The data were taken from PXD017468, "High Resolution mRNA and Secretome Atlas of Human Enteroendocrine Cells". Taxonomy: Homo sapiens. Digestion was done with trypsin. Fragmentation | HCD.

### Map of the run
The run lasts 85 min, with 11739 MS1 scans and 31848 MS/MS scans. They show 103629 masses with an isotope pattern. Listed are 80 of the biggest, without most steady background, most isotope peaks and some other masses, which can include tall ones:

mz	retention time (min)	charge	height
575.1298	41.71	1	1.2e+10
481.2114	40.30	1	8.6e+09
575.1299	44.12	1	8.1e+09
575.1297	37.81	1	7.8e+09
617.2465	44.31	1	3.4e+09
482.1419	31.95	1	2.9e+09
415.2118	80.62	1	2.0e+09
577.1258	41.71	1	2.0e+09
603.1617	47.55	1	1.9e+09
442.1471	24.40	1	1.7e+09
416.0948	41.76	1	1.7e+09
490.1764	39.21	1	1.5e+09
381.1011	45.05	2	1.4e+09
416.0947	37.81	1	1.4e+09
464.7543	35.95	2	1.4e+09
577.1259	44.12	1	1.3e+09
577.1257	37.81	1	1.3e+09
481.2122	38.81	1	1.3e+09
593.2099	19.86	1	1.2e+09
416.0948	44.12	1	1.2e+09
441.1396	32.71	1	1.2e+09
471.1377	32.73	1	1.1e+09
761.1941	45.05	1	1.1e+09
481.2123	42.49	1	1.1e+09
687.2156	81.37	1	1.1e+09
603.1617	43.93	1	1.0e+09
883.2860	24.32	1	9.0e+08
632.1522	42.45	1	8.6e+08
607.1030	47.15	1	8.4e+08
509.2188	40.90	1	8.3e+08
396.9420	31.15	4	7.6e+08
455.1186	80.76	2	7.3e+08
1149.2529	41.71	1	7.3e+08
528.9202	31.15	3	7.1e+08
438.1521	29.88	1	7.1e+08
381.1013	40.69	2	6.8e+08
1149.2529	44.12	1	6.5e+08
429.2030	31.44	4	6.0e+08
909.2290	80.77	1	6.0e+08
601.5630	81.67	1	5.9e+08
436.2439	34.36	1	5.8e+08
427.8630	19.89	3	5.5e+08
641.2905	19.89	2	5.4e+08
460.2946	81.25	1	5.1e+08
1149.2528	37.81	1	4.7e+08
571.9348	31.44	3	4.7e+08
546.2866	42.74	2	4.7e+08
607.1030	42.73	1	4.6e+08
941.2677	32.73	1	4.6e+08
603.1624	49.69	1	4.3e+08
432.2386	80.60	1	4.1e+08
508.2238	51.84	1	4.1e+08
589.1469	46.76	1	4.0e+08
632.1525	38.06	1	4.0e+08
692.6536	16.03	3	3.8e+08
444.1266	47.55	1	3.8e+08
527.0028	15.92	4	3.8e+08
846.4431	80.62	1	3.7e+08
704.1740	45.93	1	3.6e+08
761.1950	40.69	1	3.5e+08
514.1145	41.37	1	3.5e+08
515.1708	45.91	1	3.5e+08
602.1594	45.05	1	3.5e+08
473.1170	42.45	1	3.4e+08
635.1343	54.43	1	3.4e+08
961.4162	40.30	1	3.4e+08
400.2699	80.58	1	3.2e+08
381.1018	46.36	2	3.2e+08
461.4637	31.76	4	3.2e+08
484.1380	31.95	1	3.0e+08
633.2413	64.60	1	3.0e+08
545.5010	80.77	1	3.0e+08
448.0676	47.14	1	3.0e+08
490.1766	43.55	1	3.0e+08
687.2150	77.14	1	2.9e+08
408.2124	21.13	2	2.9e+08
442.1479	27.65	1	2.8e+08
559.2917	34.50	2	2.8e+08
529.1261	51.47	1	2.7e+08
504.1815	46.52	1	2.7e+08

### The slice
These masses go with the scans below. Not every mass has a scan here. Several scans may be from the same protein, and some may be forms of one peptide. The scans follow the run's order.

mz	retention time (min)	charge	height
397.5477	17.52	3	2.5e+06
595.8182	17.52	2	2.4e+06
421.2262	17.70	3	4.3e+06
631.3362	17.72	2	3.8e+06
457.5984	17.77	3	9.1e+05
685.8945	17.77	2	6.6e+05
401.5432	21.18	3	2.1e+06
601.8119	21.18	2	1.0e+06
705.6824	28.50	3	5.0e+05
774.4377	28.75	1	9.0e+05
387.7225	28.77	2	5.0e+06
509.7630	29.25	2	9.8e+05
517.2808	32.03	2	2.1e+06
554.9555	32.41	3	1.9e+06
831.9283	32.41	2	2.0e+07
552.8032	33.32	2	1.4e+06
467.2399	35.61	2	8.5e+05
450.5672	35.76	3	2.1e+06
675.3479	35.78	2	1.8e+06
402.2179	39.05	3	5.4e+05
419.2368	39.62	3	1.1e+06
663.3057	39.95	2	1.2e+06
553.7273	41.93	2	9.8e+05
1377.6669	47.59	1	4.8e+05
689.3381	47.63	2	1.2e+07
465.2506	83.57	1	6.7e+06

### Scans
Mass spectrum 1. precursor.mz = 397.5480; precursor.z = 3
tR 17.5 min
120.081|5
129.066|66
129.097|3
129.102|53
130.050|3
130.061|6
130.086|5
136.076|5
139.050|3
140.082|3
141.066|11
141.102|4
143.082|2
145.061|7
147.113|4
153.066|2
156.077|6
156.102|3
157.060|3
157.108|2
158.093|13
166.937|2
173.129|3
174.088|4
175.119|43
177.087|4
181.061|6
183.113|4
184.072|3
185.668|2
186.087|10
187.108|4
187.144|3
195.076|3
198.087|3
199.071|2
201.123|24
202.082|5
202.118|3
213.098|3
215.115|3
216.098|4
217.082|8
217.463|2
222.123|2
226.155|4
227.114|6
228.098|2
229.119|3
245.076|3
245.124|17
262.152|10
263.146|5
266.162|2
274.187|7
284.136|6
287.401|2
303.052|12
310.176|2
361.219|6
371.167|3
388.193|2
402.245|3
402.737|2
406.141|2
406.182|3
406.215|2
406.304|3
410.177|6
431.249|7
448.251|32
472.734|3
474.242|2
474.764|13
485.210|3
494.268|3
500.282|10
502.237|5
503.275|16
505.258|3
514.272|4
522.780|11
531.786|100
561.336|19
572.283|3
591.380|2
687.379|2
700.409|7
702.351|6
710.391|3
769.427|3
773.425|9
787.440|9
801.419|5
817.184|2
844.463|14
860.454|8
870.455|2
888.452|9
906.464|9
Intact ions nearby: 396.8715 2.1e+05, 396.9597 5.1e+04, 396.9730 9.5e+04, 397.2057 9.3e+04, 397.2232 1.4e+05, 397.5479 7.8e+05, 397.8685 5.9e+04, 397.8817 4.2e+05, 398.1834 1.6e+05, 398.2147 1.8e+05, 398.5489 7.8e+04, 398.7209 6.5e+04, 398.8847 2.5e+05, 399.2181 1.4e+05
Assigned peaks:
175.119,y1 +R
262.152,y2 +S
361.219,y3 +V
448.251,y4 +S
561.336,y5 +I
402.737,y7 2+ +SR
431.249,y8 2+ +G
474.764,y9 2+ +S
503.275,y10 2+ +G
531.786,y11 2+ +G
129.066,b2 +GA
186.087,b3 +G
157.108,y1-H2O
245.124,y2-NH3
700.409,y6-NH3
787.440,y7-NH3
844.463,y8-NH3
494.268,y10-H2O 2+
522.780,y11-H2O 2+
158.093,a3
145.061,internal GS
173.129,internal IS-CO
183.113,internal IS-H2O
184.072,internal GGS-H2O
187.108,internal SV
201.123,internal IS
202.082,internal GGS
388.193,internal SGSR
Candidate sequences:
1) GAGGSGSRISVSR: 99%

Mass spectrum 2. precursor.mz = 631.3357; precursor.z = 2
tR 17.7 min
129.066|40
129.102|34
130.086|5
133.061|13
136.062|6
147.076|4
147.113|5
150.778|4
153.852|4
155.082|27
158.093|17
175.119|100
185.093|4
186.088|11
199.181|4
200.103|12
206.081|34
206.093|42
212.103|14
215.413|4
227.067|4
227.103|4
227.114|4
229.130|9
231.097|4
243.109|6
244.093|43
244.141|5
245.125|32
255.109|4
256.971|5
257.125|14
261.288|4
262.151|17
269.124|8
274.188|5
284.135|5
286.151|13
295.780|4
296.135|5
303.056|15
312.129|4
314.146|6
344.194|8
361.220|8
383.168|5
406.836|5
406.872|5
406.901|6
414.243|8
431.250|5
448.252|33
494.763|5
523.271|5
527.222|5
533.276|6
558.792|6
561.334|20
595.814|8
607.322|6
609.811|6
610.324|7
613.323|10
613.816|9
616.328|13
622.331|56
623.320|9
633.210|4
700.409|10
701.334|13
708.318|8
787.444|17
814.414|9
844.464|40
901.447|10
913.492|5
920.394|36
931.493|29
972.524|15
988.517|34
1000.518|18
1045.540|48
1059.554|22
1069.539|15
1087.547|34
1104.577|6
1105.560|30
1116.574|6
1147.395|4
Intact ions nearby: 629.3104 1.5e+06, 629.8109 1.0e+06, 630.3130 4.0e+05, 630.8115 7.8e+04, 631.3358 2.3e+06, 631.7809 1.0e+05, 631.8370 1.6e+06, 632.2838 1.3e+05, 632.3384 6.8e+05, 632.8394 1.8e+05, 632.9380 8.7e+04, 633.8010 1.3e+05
Against scan 1, the neutral mass is about 71.03 Da heavier. The peaks in common include scan 1's y1, y2, y3, y4, y5 and y8 2+. Moved by the same mass: that scan's b2 to 200.103 (b3 here), b3 to 257.125 (b4 here).
Assigned peaks:
175.119,y1 +R
262.151,y2 +S
361.220,y3 +V
448.252,y4 +S
561.334,y5 +I
431.250,y8 2+ +GSR
595.814,y13 2+
129.066,b2 +AG
200.103,b3 +A
257.125,b4 +G
314.146,b5 +G
701.334,b9
814.414,b10 +I
901.447,b11 +S
1000.518,b12 +V
1087.547,b13 +S
158.093,y1-NH3
244.141,y2-H2O
245.125,y2-NH3
344.194,y3-NH3
700.409,y6-NH3
787.444,y7-NH3
844.464,y8-NH3
931.493,y9-NH3
988.517,y10-NH3
494.763,y10-NH3 2+
1045.540,y11-NH3
523.271,y11-NH3 2+
1116.574,y12-NH3
558.792,y12-NH3 2+
296.135,b5-H2O
383.168,b6-H2O
527.222,b8-H2O
1069.539,b13-H2O
229.130,a4
286.151,a5
972.524,a12
1059.554,a13
622.331,parent-H2O 2+
186.088,internal GAG
243.109,internal GAGG
414.243,internal GSRI
Candidate sequences:
1) AGAGGSGSRISVSR: 99%

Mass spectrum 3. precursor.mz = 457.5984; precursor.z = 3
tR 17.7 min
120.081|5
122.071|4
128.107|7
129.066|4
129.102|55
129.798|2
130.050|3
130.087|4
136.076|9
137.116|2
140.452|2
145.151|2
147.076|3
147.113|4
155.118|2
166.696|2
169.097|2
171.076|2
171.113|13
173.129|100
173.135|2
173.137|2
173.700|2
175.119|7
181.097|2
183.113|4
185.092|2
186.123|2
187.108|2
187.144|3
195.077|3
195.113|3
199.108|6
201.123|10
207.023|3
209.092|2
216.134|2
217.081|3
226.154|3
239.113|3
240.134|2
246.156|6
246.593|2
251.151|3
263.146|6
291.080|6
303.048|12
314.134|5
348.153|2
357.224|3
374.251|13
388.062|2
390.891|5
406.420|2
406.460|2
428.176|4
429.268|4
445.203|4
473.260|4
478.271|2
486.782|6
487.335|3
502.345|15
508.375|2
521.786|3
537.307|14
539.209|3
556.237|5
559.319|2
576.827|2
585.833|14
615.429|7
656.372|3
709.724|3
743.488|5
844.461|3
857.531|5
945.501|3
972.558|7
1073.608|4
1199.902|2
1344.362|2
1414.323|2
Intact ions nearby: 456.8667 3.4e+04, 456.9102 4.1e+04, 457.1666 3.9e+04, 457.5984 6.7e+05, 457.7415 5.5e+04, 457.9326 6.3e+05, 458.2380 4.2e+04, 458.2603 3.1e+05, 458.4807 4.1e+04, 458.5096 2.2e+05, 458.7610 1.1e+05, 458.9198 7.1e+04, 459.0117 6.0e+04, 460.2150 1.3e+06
Assigned peaks:
147.113,y1 +K
374.251,y3 +AR
502.345,y4 +K
615.429,y5 +I
743.488,y6 +Q
857.531,y7 +N
429.268,y7 2+
972.558,y8 +D
486.782,y8 2+
1073.608,y9 +T
537.307,y9 2+
585.833,y10 2+ +P
390.891,y10 3+
201.123,b2 +SI
129.102,y1-H2O
130.087,y1-NH3
357.224,y3-NH3
478.271,y8-NH3 2+
576.827,y10-H2O 2+
183.113,b2-H2O
173.129,a2
171.113,internal PT-CO
181.097,internal PT-H2O
199.108,internal PT
217.081,internal TD
314.134,internal PTD
428.176,internal PTDN
556.237,internal PTDNQ
Candidate sequences:
1) SIPTDNQIKARK: 99%

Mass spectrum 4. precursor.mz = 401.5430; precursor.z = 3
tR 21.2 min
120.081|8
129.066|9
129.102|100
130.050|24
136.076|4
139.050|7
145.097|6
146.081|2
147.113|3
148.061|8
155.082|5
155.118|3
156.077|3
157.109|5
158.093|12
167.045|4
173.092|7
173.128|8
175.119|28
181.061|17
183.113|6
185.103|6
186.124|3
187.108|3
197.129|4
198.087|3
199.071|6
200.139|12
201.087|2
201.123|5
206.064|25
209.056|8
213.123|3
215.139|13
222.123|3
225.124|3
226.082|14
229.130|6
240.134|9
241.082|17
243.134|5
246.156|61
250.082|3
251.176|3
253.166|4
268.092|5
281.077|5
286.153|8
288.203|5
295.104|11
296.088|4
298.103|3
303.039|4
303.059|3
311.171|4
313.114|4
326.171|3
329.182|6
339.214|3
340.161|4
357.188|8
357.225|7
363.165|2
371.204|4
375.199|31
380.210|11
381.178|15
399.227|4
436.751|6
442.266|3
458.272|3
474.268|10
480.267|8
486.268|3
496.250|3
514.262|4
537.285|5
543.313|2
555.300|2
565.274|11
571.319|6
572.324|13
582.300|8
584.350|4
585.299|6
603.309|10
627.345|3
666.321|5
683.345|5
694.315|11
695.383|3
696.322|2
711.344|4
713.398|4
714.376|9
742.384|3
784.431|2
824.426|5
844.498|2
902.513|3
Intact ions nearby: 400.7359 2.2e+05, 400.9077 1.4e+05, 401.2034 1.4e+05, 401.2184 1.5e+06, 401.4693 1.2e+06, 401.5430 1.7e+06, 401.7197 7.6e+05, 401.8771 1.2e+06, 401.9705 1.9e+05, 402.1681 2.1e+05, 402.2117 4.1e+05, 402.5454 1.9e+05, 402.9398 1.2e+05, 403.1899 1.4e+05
Assigned peaks:
175.119,y1 +R
246.156,y2 +A
375.199,y3 +E
474.268,y4 +V
603.309,y5 +E
380.210,y6 2+ +R
436.751,y7 2+ +L
480.267,y8 2+ +S
537.285,y9 2+ +N
157.109,y1-H2O
158.093,y1-NH3
229.130,y2-NH3
357.188,y3-H2O
585.299,y5-H2O
742.384,y6-NH3
371.204,y6-H2O 2+
226.082,b2-H2O
313.114,b3-H2O
582.300,b5-H2O
711.344,b6-H2O
339.214,internal SLR-H2O
357.225,internal SLR
486.268,internal SLRE
514.262,internal REVE
Candidate sequences:
1) ENSLREVEAR: 99%

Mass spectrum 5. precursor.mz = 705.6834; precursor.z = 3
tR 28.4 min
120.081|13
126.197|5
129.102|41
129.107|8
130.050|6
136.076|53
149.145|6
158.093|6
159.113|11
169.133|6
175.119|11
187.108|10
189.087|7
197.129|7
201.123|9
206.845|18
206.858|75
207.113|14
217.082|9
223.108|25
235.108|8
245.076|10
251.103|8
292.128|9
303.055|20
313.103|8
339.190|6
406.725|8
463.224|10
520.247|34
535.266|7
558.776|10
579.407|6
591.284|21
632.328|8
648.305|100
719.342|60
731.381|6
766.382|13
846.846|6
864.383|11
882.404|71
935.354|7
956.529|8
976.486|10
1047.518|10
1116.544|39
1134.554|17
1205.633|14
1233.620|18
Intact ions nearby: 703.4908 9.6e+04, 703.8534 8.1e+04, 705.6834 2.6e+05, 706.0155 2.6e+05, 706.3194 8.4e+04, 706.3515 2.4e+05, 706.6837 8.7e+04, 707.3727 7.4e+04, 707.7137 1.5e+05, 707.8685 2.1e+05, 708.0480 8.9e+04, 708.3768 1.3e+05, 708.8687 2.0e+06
Assigned peaks:
175.119,y1 +R
463.224,y5
520.247,y6 +G
591.284,y7 +A
648.305,y8 +G
719.342,y9 +A
882.404,y10 +Y
251.103,b2 +SY
535.266,b5 +GAR
731.381,b7 +PV
976.486,b10 +SSA
1047.518,b11 +A
1134.554,b12 +S
1233.620,b13 +V
158.093,y1-NH3
1116.544,b12-H2O
558.776,b12-H2O 2+
223.108,a2
1205.633,a13
159.113,internal VS-CO
169.133,internal PV-CO
187.108,internal VS
197.129,internal PV
207.113,internal YA-CO
235.108,internal YA
292.128,internal YGA
136.076,Y immonium
Candidate sequences:
1) SYGARPVSSAASVYAGAGGSGSR: 99%

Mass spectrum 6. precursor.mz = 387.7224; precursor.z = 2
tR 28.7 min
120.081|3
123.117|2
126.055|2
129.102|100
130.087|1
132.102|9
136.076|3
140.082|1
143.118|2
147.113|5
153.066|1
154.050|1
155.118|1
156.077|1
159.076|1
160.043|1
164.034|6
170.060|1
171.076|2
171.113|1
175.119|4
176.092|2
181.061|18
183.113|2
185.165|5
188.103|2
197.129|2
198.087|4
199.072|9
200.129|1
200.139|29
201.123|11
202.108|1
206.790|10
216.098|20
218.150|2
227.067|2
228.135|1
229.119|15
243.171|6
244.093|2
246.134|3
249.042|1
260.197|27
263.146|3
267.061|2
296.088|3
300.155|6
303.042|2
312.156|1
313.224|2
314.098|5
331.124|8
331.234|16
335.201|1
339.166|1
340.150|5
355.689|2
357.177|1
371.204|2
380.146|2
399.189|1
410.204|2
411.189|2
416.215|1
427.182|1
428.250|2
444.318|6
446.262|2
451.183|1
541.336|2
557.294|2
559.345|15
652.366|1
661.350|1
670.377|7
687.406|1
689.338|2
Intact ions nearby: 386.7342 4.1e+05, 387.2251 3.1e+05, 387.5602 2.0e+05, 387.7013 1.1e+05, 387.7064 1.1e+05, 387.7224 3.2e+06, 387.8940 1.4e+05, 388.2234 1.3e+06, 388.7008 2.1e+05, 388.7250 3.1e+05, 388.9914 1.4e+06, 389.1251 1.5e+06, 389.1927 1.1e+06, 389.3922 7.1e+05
Assigned peaks:
132.102,y1 +I
260.197,y2 +K
331.234,y3 +A
444.318,y4 +L
559.345,y5 +D
687.406,y6 +Q
216.098,b2 +SQ
331.124,b3 +D
243.171,y2-NH3
313.224,y3-H2O
541.336,y5-H2O
670.377,y6-NH3
335.201,y6-H2O 2+
198.087,b2-H2O
199.072,b2-NH3
314.098,b3-NH3
427.182,b4-NH3
188.103,a2
300.155,internal DLA
357.177,internal QDL
428.250,internal DLAK
Candidate sequences:
1) SQDLAKI: 99%

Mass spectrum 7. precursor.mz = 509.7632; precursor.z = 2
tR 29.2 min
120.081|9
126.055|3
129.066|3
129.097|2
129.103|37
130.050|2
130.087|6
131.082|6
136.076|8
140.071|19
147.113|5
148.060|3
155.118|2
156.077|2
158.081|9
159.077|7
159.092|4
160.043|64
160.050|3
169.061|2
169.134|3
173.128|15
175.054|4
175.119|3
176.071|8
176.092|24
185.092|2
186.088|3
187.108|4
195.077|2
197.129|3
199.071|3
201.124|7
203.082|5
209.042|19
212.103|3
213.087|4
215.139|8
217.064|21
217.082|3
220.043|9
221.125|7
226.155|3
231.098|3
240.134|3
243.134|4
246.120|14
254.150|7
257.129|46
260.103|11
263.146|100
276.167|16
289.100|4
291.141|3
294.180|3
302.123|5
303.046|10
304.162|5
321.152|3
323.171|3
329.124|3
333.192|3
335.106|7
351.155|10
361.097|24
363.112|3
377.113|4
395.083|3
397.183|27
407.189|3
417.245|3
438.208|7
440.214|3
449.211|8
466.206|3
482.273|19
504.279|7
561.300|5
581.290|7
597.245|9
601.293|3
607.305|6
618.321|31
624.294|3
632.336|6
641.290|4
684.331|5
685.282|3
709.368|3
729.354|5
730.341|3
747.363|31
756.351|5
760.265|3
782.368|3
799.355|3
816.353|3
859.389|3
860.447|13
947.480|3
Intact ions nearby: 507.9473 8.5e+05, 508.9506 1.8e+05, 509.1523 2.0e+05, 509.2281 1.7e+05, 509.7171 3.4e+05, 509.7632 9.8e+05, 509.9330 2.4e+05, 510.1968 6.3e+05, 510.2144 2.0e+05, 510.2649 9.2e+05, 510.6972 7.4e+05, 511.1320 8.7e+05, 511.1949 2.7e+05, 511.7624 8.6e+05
Assigned peaks:
148.060,y1 +E
304.162,y2 +R
417.245,y3 +L
504.279,y4 +S
618.321,y5 +N
747.363,y6 +E
860.447,y7 +L
947.480,y8 +S
159.077,b2 +AS
130.050,y1-H2O
601.293,y5-NH3
729.354,y6-H2O
730.341,y6-NH3
254.150,b3-H2O
131.082,a2
Candidate sequences:
1) ASLENSLRE: 90%

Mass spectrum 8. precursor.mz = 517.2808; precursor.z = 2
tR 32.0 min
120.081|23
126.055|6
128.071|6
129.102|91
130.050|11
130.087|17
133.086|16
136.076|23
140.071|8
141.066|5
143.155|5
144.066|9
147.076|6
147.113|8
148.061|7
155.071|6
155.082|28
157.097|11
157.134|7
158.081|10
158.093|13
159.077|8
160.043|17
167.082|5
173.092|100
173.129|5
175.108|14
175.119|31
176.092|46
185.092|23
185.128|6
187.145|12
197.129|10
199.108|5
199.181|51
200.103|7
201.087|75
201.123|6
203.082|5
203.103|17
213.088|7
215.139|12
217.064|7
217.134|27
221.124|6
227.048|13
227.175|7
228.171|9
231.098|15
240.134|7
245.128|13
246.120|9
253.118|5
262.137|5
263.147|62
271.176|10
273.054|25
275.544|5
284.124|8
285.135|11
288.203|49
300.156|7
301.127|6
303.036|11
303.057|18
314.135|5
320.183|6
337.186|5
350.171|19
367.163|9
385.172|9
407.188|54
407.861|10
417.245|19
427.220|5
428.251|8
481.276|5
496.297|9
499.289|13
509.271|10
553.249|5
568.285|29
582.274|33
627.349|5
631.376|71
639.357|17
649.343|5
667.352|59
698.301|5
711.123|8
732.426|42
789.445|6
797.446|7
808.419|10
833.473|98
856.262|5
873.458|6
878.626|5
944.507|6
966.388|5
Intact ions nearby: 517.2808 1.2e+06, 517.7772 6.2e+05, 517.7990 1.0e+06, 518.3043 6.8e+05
Assigned peaks:
175.119,y1 +R
288.203,y2 +L
417.245,y3 +E
631.376,y5 +LT
732.426,y6 +T
833.473,y7 +T
201.087,b2 +AE
158.093,y1-NH3
271.176,y2-NH3
944.507,y8-H2O
284.124,b3-H2O
385.172,b4-H2O
173.092,a2
Candidate sequences:
1) AETTLTELR: 99%

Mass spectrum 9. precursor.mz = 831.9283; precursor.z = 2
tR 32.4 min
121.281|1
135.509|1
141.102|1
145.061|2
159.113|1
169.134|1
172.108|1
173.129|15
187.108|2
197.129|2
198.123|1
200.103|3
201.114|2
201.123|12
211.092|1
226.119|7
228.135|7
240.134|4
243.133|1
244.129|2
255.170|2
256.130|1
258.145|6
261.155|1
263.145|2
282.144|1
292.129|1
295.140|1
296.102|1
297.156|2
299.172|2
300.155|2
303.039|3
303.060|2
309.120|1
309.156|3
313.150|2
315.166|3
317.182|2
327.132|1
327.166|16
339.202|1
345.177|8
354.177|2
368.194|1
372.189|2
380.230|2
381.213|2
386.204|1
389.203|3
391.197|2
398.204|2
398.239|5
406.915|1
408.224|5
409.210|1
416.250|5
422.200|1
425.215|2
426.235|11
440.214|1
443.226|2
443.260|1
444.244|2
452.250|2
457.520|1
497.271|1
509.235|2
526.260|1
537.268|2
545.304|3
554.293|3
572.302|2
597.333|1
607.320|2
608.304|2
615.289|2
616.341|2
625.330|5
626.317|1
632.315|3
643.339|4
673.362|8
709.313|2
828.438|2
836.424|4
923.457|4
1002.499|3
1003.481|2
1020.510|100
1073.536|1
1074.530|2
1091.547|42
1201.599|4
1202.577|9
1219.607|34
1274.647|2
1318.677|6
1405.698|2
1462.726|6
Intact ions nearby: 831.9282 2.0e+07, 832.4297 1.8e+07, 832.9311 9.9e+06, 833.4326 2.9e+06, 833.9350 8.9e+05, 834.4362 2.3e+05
Assigned peaks:
389.203,y4
545.304,y5 +R
616.341,y6 +A
673.362,y7 +G
836.424,y8 +Y
923.457,y9 +S
1020.510,y10 +P
1091.547,y11 +A
1219.607,y12 +Q
1318.677,y13 +V
1405.698,y14 +S
1462.726,y15 +G
201.123,b2 +SL
258.145,b3 +G
345.177,b4 +S
444.244,b5 +V
572.302,b6 +Q
643.339,b7 +A
1274.647,b13
1002.499,y10-H2O
1003.481,y10-NH3
1073.536,y11-H2O
1074.530,y11-NH3
537.268,y11-H2O 2+
1201.599,y12-H2O
1202.577,y12-NH3
240.134,b3-H2O
327.166,b4-H2O
426.235,b5-H2O
554.293,b6-H2O
625.330,b7-H2O
626.317,b7-NH3
173.129,a2
317.182,a4
416.250,a5
145.061,internal GS
159.113,internal SV-CO
169.134,internal PV-CO
172.108,internal QA-CO
187.108,internal SV
197.129,internal PV
200.103,internal QA
226.119,internal GSV-H2O
228.135,internal VQ
244.129,internal GSV
256.130,internal APS
292.129,internal YGA
297.156,internal QAP
299.172,internal VQA
315.166,internal SVQ
372.189,internal GSVQ
386.204,internal SVQA
632.315,internal PSYGAR
Candidate sequences:
1) SLGSVQAPSYGARPVSS: 99%

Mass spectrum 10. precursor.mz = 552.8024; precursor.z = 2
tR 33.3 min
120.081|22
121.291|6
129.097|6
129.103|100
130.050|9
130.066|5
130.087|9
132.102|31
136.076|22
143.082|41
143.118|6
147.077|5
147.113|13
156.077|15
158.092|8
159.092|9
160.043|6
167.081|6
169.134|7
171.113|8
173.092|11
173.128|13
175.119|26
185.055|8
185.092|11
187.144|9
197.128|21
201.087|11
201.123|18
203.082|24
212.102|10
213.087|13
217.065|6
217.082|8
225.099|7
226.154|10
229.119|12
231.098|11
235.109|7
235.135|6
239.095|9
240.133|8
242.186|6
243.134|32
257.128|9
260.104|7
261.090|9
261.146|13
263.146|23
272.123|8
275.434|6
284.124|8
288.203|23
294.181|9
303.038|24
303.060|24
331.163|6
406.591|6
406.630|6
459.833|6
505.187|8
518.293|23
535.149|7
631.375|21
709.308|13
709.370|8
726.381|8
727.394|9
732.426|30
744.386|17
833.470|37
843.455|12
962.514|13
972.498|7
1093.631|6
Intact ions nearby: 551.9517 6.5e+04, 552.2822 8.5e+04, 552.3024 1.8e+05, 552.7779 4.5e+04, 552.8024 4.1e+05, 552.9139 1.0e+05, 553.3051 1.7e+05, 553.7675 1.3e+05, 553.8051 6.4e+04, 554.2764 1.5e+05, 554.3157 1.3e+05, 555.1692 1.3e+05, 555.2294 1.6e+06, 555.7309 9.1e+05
Relative to scan 8, the neutral mass is about 71.04 Da heavier. Shared peaks include that scan's y1, y2, y5, y6 and y7. Moved by the same mass: scan 8's b2 to 272.123 (b3 here).
Assigned peaks:
175.119,y1 +R
288.203,y2 +L
518.293,y4 +TE
631.375,y5 +L
732.426,y6 +T
833.470,y7 +T
962.514,y8 +E
143.082,b2 +AA
272.123,b3 +E
158.092,y1-NH3
Candidate sequences:
1) AAETTLTELR: 99%

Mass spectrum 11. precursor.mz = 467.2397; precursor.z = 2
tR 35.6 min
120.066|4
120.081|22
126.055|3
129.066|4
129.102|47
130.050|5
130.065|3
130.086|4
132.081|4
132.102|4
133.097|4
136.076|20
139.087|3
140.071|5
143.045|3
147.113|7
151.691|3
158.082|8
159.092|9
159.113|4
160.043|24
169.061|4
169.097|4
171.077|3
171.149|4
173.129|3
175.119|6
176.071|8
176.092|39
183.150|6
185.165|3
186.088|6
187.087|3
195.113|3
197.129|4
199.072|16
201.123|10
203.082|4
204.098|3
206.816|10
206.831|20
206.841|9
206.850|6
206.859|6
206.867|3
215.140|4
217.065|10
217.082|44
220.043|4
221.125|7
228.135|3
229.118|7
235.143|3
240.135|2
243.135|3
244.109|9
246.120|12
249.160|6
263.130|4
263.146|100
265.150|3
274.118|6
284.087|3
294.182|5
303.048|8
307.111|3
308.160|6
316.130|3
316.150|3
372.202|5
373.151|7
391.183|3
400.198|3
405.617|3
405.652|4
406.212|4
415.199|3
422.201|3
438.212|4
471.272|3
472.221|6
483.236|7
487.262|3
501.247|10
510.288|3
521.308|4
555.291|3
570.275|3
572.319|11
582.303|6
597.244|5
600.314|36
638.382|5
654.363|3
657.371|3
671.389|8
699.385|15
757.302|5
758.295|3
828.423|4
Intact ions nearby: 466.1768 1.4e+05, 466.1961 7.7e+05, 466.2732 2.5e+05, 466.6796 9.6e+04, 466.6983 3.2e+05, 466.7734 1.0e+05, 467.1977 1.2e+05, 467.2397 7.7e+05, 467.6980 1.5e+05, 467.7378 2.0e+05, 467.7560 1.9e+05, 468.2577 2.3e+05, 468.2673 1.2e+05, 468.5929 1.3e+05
Assigned peaks:
372.202,b3 +KGW
501.247,b4 +E
600.314,b5 +V
699.385,b6 +V
828.423,b7 +E
217.082,y2-H2O
316.150,y3-H2O
169.097,b2-NH3
483.236,b4-H2O
582.303,b5-H2O
572.319,a5
671.389,a6
159.092,W immonium
Candidate sequences:
1) KGWEVVES: 95%

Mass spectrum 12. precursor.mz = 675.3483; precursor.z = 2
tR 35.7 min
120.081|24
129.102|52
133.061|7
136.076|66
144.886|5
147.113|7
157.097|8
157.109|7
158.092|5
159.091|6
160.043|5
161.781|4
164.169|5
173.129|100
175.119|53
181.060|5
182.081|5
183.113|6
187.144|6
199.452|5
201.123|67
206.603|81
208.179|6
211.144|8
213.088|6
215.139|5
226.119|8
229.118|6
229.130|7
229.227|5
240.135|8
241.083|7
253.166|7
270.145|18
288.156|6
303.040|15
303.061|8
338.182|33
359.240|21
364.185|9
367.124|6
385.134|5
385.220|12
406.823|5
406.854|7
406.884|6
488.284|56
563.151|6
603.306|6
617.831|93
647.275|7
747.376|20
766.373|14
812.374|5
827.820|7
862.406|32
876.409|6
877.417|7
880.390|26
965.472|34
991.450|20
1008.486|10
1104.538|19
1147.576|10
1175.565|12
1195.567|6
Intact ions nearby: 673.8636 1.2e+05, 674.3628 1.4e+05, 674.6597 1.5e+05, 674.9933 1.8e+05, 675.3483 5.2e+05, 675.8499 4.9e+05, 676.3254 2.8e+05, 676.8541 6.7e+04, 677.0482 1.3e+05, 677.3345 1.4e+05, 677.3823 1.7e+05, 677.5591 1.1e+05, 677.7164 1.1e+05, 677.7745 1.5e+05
Assigned peaks:
175.119,y1 +R
359.240,y3 +LA
488.284,y4 +E
603.306,y5 +D
766.373,y6 +Y
965.472,y8 +AQ
617.831,y10 2+ +IR
229.118,b2 +DI
385.220,b3 +R
747.376,b6 +AQY
862.406,b7 +D
991.450,b8 +E
1104.538,b9 +L
1175.565,b10 +A
157.109,y1-H2O
158.092,y1-NH3
229.130,y2-NH3
201.123,a2
1147.576,a10
136.076,Y immonium
Candidate sequences:
1) DIRAQYDELAR: 99%

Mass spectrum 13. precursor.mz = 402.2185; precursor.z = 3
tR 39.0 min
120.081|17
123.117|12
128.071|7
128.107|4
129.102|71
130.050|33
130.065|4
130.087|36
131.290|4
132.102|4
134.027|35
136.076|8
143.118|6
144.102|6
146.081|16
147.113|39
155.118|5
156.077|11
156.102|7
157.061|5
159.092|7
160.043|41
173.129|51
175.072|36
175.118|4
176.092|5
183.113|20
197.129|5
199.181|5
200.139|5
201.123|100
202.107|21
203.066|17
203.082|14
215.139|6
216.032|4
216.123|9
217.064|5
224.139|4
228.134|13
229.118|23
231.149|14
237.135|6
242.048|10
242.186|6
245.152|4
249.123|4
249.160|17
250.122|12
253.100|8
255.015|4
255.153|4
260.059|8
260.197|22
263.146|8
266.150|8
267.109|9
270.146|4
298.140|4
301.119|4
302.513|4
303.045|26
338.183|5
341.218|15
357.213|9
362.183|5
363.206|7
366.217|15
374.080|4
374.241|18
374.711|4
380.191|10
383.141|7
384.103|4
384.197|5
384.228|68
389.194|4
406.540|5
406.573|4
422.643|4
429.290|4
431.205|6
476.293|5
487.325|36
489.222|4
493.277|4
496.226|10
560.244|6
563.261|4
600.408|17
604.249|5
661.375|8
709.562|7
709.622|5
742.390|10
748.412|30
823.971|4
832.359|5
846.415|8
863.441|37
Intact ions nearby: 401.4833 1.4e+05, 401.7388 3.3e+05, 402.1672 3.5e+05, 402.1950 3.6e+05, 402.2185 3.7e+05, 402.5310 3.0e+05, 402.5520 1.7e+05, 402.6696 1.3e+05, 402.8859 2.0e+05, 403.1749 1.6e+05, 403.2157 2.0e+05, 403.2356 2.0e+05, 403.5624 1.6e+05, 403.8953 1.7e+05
Assigned peaks:
147.113,y1 +K
260.197,y2 +L
374.241,y3 +N
661.375,y5 +MR
748.412,y6 +S
374.711,y6 2+
863.441,y7 +D
229.118,b2 +ID
129.102,y1-H2O
130.087,y1-NH3
242.186,y2-H2O
357.213,y3-NH3
846.415,y7-NH3
201.123,a2
489.222,internal SMRN
Candidate sequences:
1) IDLDSMRNLK: 99%

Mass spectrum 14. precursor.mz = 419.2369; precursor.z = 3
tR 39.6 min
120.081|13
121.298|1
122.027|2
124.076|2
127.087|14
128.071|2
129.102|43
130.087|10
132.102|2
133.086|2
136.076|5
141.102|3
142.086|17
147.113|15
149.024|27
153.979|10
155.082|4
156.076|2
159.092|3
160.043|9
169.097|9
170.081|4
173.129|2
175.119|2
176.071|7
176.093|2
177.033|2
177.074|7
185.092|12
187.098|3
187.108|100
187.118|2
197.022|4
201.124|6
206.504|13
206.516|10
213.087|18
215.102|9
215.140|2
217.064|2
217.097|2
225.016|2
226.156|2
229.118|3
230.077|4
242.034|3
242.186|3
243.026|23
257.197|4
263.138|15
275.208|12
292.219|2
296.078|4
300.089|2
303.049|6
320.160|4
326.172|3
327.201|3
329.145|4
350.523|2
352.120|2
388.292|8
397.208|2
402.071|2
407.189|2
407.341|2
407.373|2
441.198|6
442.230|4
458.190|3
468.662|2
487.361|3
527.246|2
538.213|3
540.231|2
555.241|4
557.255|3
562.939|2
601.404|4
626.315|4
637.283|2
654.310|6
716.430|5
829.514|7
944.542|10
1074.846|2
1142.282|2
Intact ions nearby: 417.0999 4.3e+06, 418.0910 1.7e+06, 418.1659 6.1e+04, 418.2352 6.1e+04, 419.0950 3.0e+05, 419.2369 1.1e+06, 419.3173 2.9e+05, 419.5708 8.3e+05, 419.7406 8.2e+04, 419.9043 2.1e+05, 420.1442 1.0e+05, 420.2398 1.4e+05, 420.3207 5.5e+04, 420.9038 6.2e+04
Assigned peaks:
147.113,y1 +K
275.208,y2 +K
388.292,y3 +I
487.361,y4 +V
601.404,y5 +N
716.430,y6 +D
829.514,y7 +L
944.542,y8 +D
215.102,b2 +DV
129.102,y1-H2O
130.087,y1-NH3
257.197,y2-H2O
637.283,b6-H2O
187.108,a2
326.172,internal PDL
327.201,internal NVI
329.145,internal DNV
441.198,internal PDLD
442.230,internal LDNV
458.190,internal DLDN
555.241,internal PDLDN
654.310,internal PDLDNV
Candidate sequences:
1) DVPDLDNVIKK: 99%

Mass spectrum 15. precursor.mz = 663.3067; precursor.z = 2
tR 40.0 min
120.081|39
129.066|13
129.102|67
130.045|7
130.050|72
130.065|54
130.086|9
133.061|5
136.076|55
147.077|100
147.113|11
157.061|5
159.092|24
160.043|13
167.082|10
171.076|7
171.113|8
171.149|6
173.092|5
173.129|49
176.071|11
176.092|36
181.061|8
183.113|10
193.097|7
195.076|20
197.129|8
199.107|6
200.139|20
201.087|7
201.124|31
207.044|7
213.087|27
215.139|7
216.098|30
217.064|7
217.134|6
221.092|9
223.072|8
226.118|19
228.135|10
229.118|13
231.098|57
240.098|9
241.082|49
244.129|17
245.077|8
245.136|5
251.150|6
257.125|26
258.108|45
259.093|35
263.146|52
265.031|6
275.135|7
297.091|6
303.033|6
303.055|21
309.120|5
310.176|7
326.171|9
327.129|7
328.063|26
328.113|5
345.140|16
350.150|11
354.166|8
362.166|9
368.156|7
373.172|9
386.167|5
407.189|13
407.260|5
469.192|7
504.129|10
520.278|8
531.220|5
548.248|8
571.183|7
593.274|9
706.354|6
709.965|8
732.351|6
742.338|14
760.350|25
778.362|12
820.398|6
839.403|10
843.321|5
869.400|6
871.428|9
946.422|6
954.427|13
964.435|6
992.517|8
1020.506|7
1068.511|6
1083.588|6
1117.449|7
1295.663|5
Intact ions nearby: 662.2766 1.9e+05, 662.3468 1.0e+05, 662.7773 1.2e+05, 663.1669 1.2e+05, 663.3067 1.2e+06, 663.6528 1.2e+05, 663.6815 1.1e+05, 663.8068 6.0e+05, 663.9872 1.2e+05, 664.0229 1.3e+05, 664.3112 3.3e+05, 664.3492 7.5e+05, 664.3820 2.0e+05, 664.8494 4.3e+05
Assigned peaks:
147.077,y1 +Q
275.135,y2 +Q
362.166,y3 +S
548.248,y4 +W
839.403,y6 +KY
954.427,y7 +D
259.093,b2 +EE
778.362,b6
964.435,b7 +W
129.066,y1-H2O
130.050,y1-NH3
257.125,y2-H2O
258.108,y2-NH3
345.140,y3-NH3
531.220,y4-NH3
241.082,b2-H2O
354.166,b3-H2O
469.192,b4-H2O
760.350,b6-H2O
946.422,b7-H2O
231.098,a2
407.189,internal DKY
520.278,internal LDKY
593.274,internal DKYW
136.076,Y immonium
159.092,W immonium
Candidate sequences:
1) EELDKYWSQQ: 99%

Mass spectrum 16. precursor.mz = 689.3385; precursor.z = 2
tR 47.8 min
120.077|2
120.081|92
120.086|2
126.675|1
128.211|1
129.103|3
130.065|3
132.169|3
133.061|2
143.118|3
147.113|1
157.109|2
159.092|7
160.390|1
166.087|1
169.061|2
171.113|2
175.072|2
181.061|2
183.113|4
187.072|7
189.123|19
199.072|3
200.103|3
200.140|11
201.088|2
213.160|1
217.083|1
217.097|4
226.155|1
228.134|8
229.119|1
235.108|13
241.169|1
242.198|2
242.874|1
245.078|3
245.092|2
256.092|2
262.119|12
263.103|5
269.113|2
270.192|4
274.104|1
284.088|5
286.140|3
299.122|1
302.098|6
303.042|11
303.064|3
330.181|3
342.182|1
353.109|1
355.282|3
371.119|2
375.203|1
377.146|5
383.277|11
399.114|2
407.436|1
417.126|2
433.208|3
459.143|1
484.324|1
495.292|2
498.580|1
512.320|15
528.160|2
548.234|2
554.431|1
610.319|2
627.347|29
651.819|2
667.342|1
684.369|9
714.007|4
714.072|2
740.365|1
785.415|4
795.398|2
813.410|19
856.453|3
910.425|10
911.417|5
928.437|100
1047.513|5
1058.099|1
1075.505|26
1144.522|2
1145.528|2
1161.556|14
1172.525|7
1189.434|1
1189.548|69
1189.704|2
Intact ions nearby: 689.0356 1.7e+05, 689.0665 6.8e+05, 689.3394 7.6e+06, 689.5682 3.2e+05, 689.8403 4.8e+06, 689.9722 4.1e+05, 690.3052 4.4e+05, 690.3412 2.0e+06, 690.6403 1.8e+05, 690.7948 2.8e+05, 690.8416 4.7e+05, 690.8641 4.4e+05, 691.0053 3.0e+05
Assigned peaks:
189.123,y2 +LG
270.192,b2 +RL
383.277,b3 +L
512.320,b4 +E
627.347,b5 +D
684.369,b6 +G
813.410,b7 +E
928.437,b8 +D
1075.505,b9 +F
1189.548,b10 +N
651.819,b11 2+ +L
171.113,y2-H2O
286.140,y3-NH3
433.208,y4-NH3
548.234,y5-NH3
495.292,b4-NH3
610.319,b5-NH3
667.342,b6-NH3
795.398,b7-H2O
910.425,b8-H2O
911.417,b8-NH3
1172.525,b10-NH3
242.198,a2
355.282,a3
484.324,a4
785.415,a7
1047.513,a9
1161.556,a10
169.061,internal GE-H2O
187.072,internal GE
200.140,internal NL-CO
217.083,internal ED-CO
228.134,internal NL
235.108,internal DF-CO
245.078,internal ED
262.119,internal FN
263.103,internal DF
284.088,internal EDG-H2O
302.098,internal EDG
375.203,internal FNL
377.146,internal DFN
417.126,internal DGED
120.081,F immonium
Candidate sequences:
1) RLLEDGEDFNLG: 99%

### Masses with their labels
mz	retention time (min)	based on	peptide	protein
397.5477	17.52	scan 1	GAGGSGSRISVSR	KRT18 (or a close relative)
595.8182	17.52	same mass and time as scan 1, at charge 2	GAGGSGSRISVSR	KRT18 (or a close relative)
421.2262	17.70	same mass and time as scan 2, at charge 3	AGAGGSGSRISVSR	KRT18 (or a close relative)
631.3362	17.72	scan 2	AGAGGSGSRISVSR	KRT18 (or a close relative)
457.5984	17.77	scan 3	SIPTDNQIKARK	NQO1
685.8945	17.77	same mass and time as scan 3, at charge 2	SIPTDNQIKARK	NQO1
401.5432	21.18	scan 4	ENSLREVEAR	KRT18 (or a close relative)
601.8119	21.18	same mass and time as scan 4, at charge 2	ENSLREVEAR	KRT18 (or a close relative)
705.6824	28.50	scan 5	SYGARPVSSAASVYAGAGGSGSR	KRT18 (or a close relative)
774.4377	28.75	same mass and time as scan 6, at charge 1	SQDLAKI	KRT18 (or a close relative)
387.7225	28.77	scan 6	SQDLAKI	KRT18 (or a close relative)
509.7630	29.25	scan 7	ASLENSLRE	KRT18 (or a close relative)
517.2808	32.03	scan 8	AETTLTELR	KRT18 (or a close relative)
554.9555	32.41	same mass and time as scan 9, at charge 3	SLGSVQAPSYGARPVSS	KRT18 (or a close relative)
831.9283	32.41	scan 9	SLGSVQAPSYGARPVSS	KRT18 (or a close relative)
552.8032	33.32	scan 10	AAETTLTELR	KRT18 (or a close relative)
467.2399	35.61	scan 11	KGWEVVES	NQO1
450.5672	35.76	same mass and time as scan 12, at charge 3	DIRAQYDELAR	KRT18 (or a close relative)
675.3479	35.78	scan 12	DIRAQYDELAR	KRT18 (or a close relative)
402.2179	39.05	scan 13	IDLDSMRNLK	KRT18 (or a close relative)
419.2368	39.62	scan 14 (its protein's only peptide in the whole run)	DVPDLDNVIKK	HSD17B12 (rests on one peptide)
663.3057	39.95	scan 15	EELDKYWSQQ	KRT18 (or a close relative)
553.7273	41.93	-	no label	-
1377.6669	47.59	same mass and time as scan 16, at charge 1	RLLEDGEDFNLG	KRT18 (or a close relative)
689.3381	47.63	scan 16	RLLEDGEDFNLG	KRT18 (or a close relative)
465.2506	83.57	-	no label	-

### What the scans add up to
- Scans 1, 2, 4, 5, 6, 7, 8, 9, 10, 12, 13, 15 and 16: 13 peptides of Keratin, type I cytoskeletal 18 (KRT18, P05783). These scans cover residues 15-50, 242-248, 251-261, 265-274, 291-300, 308-330 and 382-393 of its 430 residues.
- Scans 3 and 11: 2 peptides of NAD(P)H dehydrogenase [quinone] 1 (NQO1, P15559). These scans cover residues 33-40 and 263-274 of its 274 residues.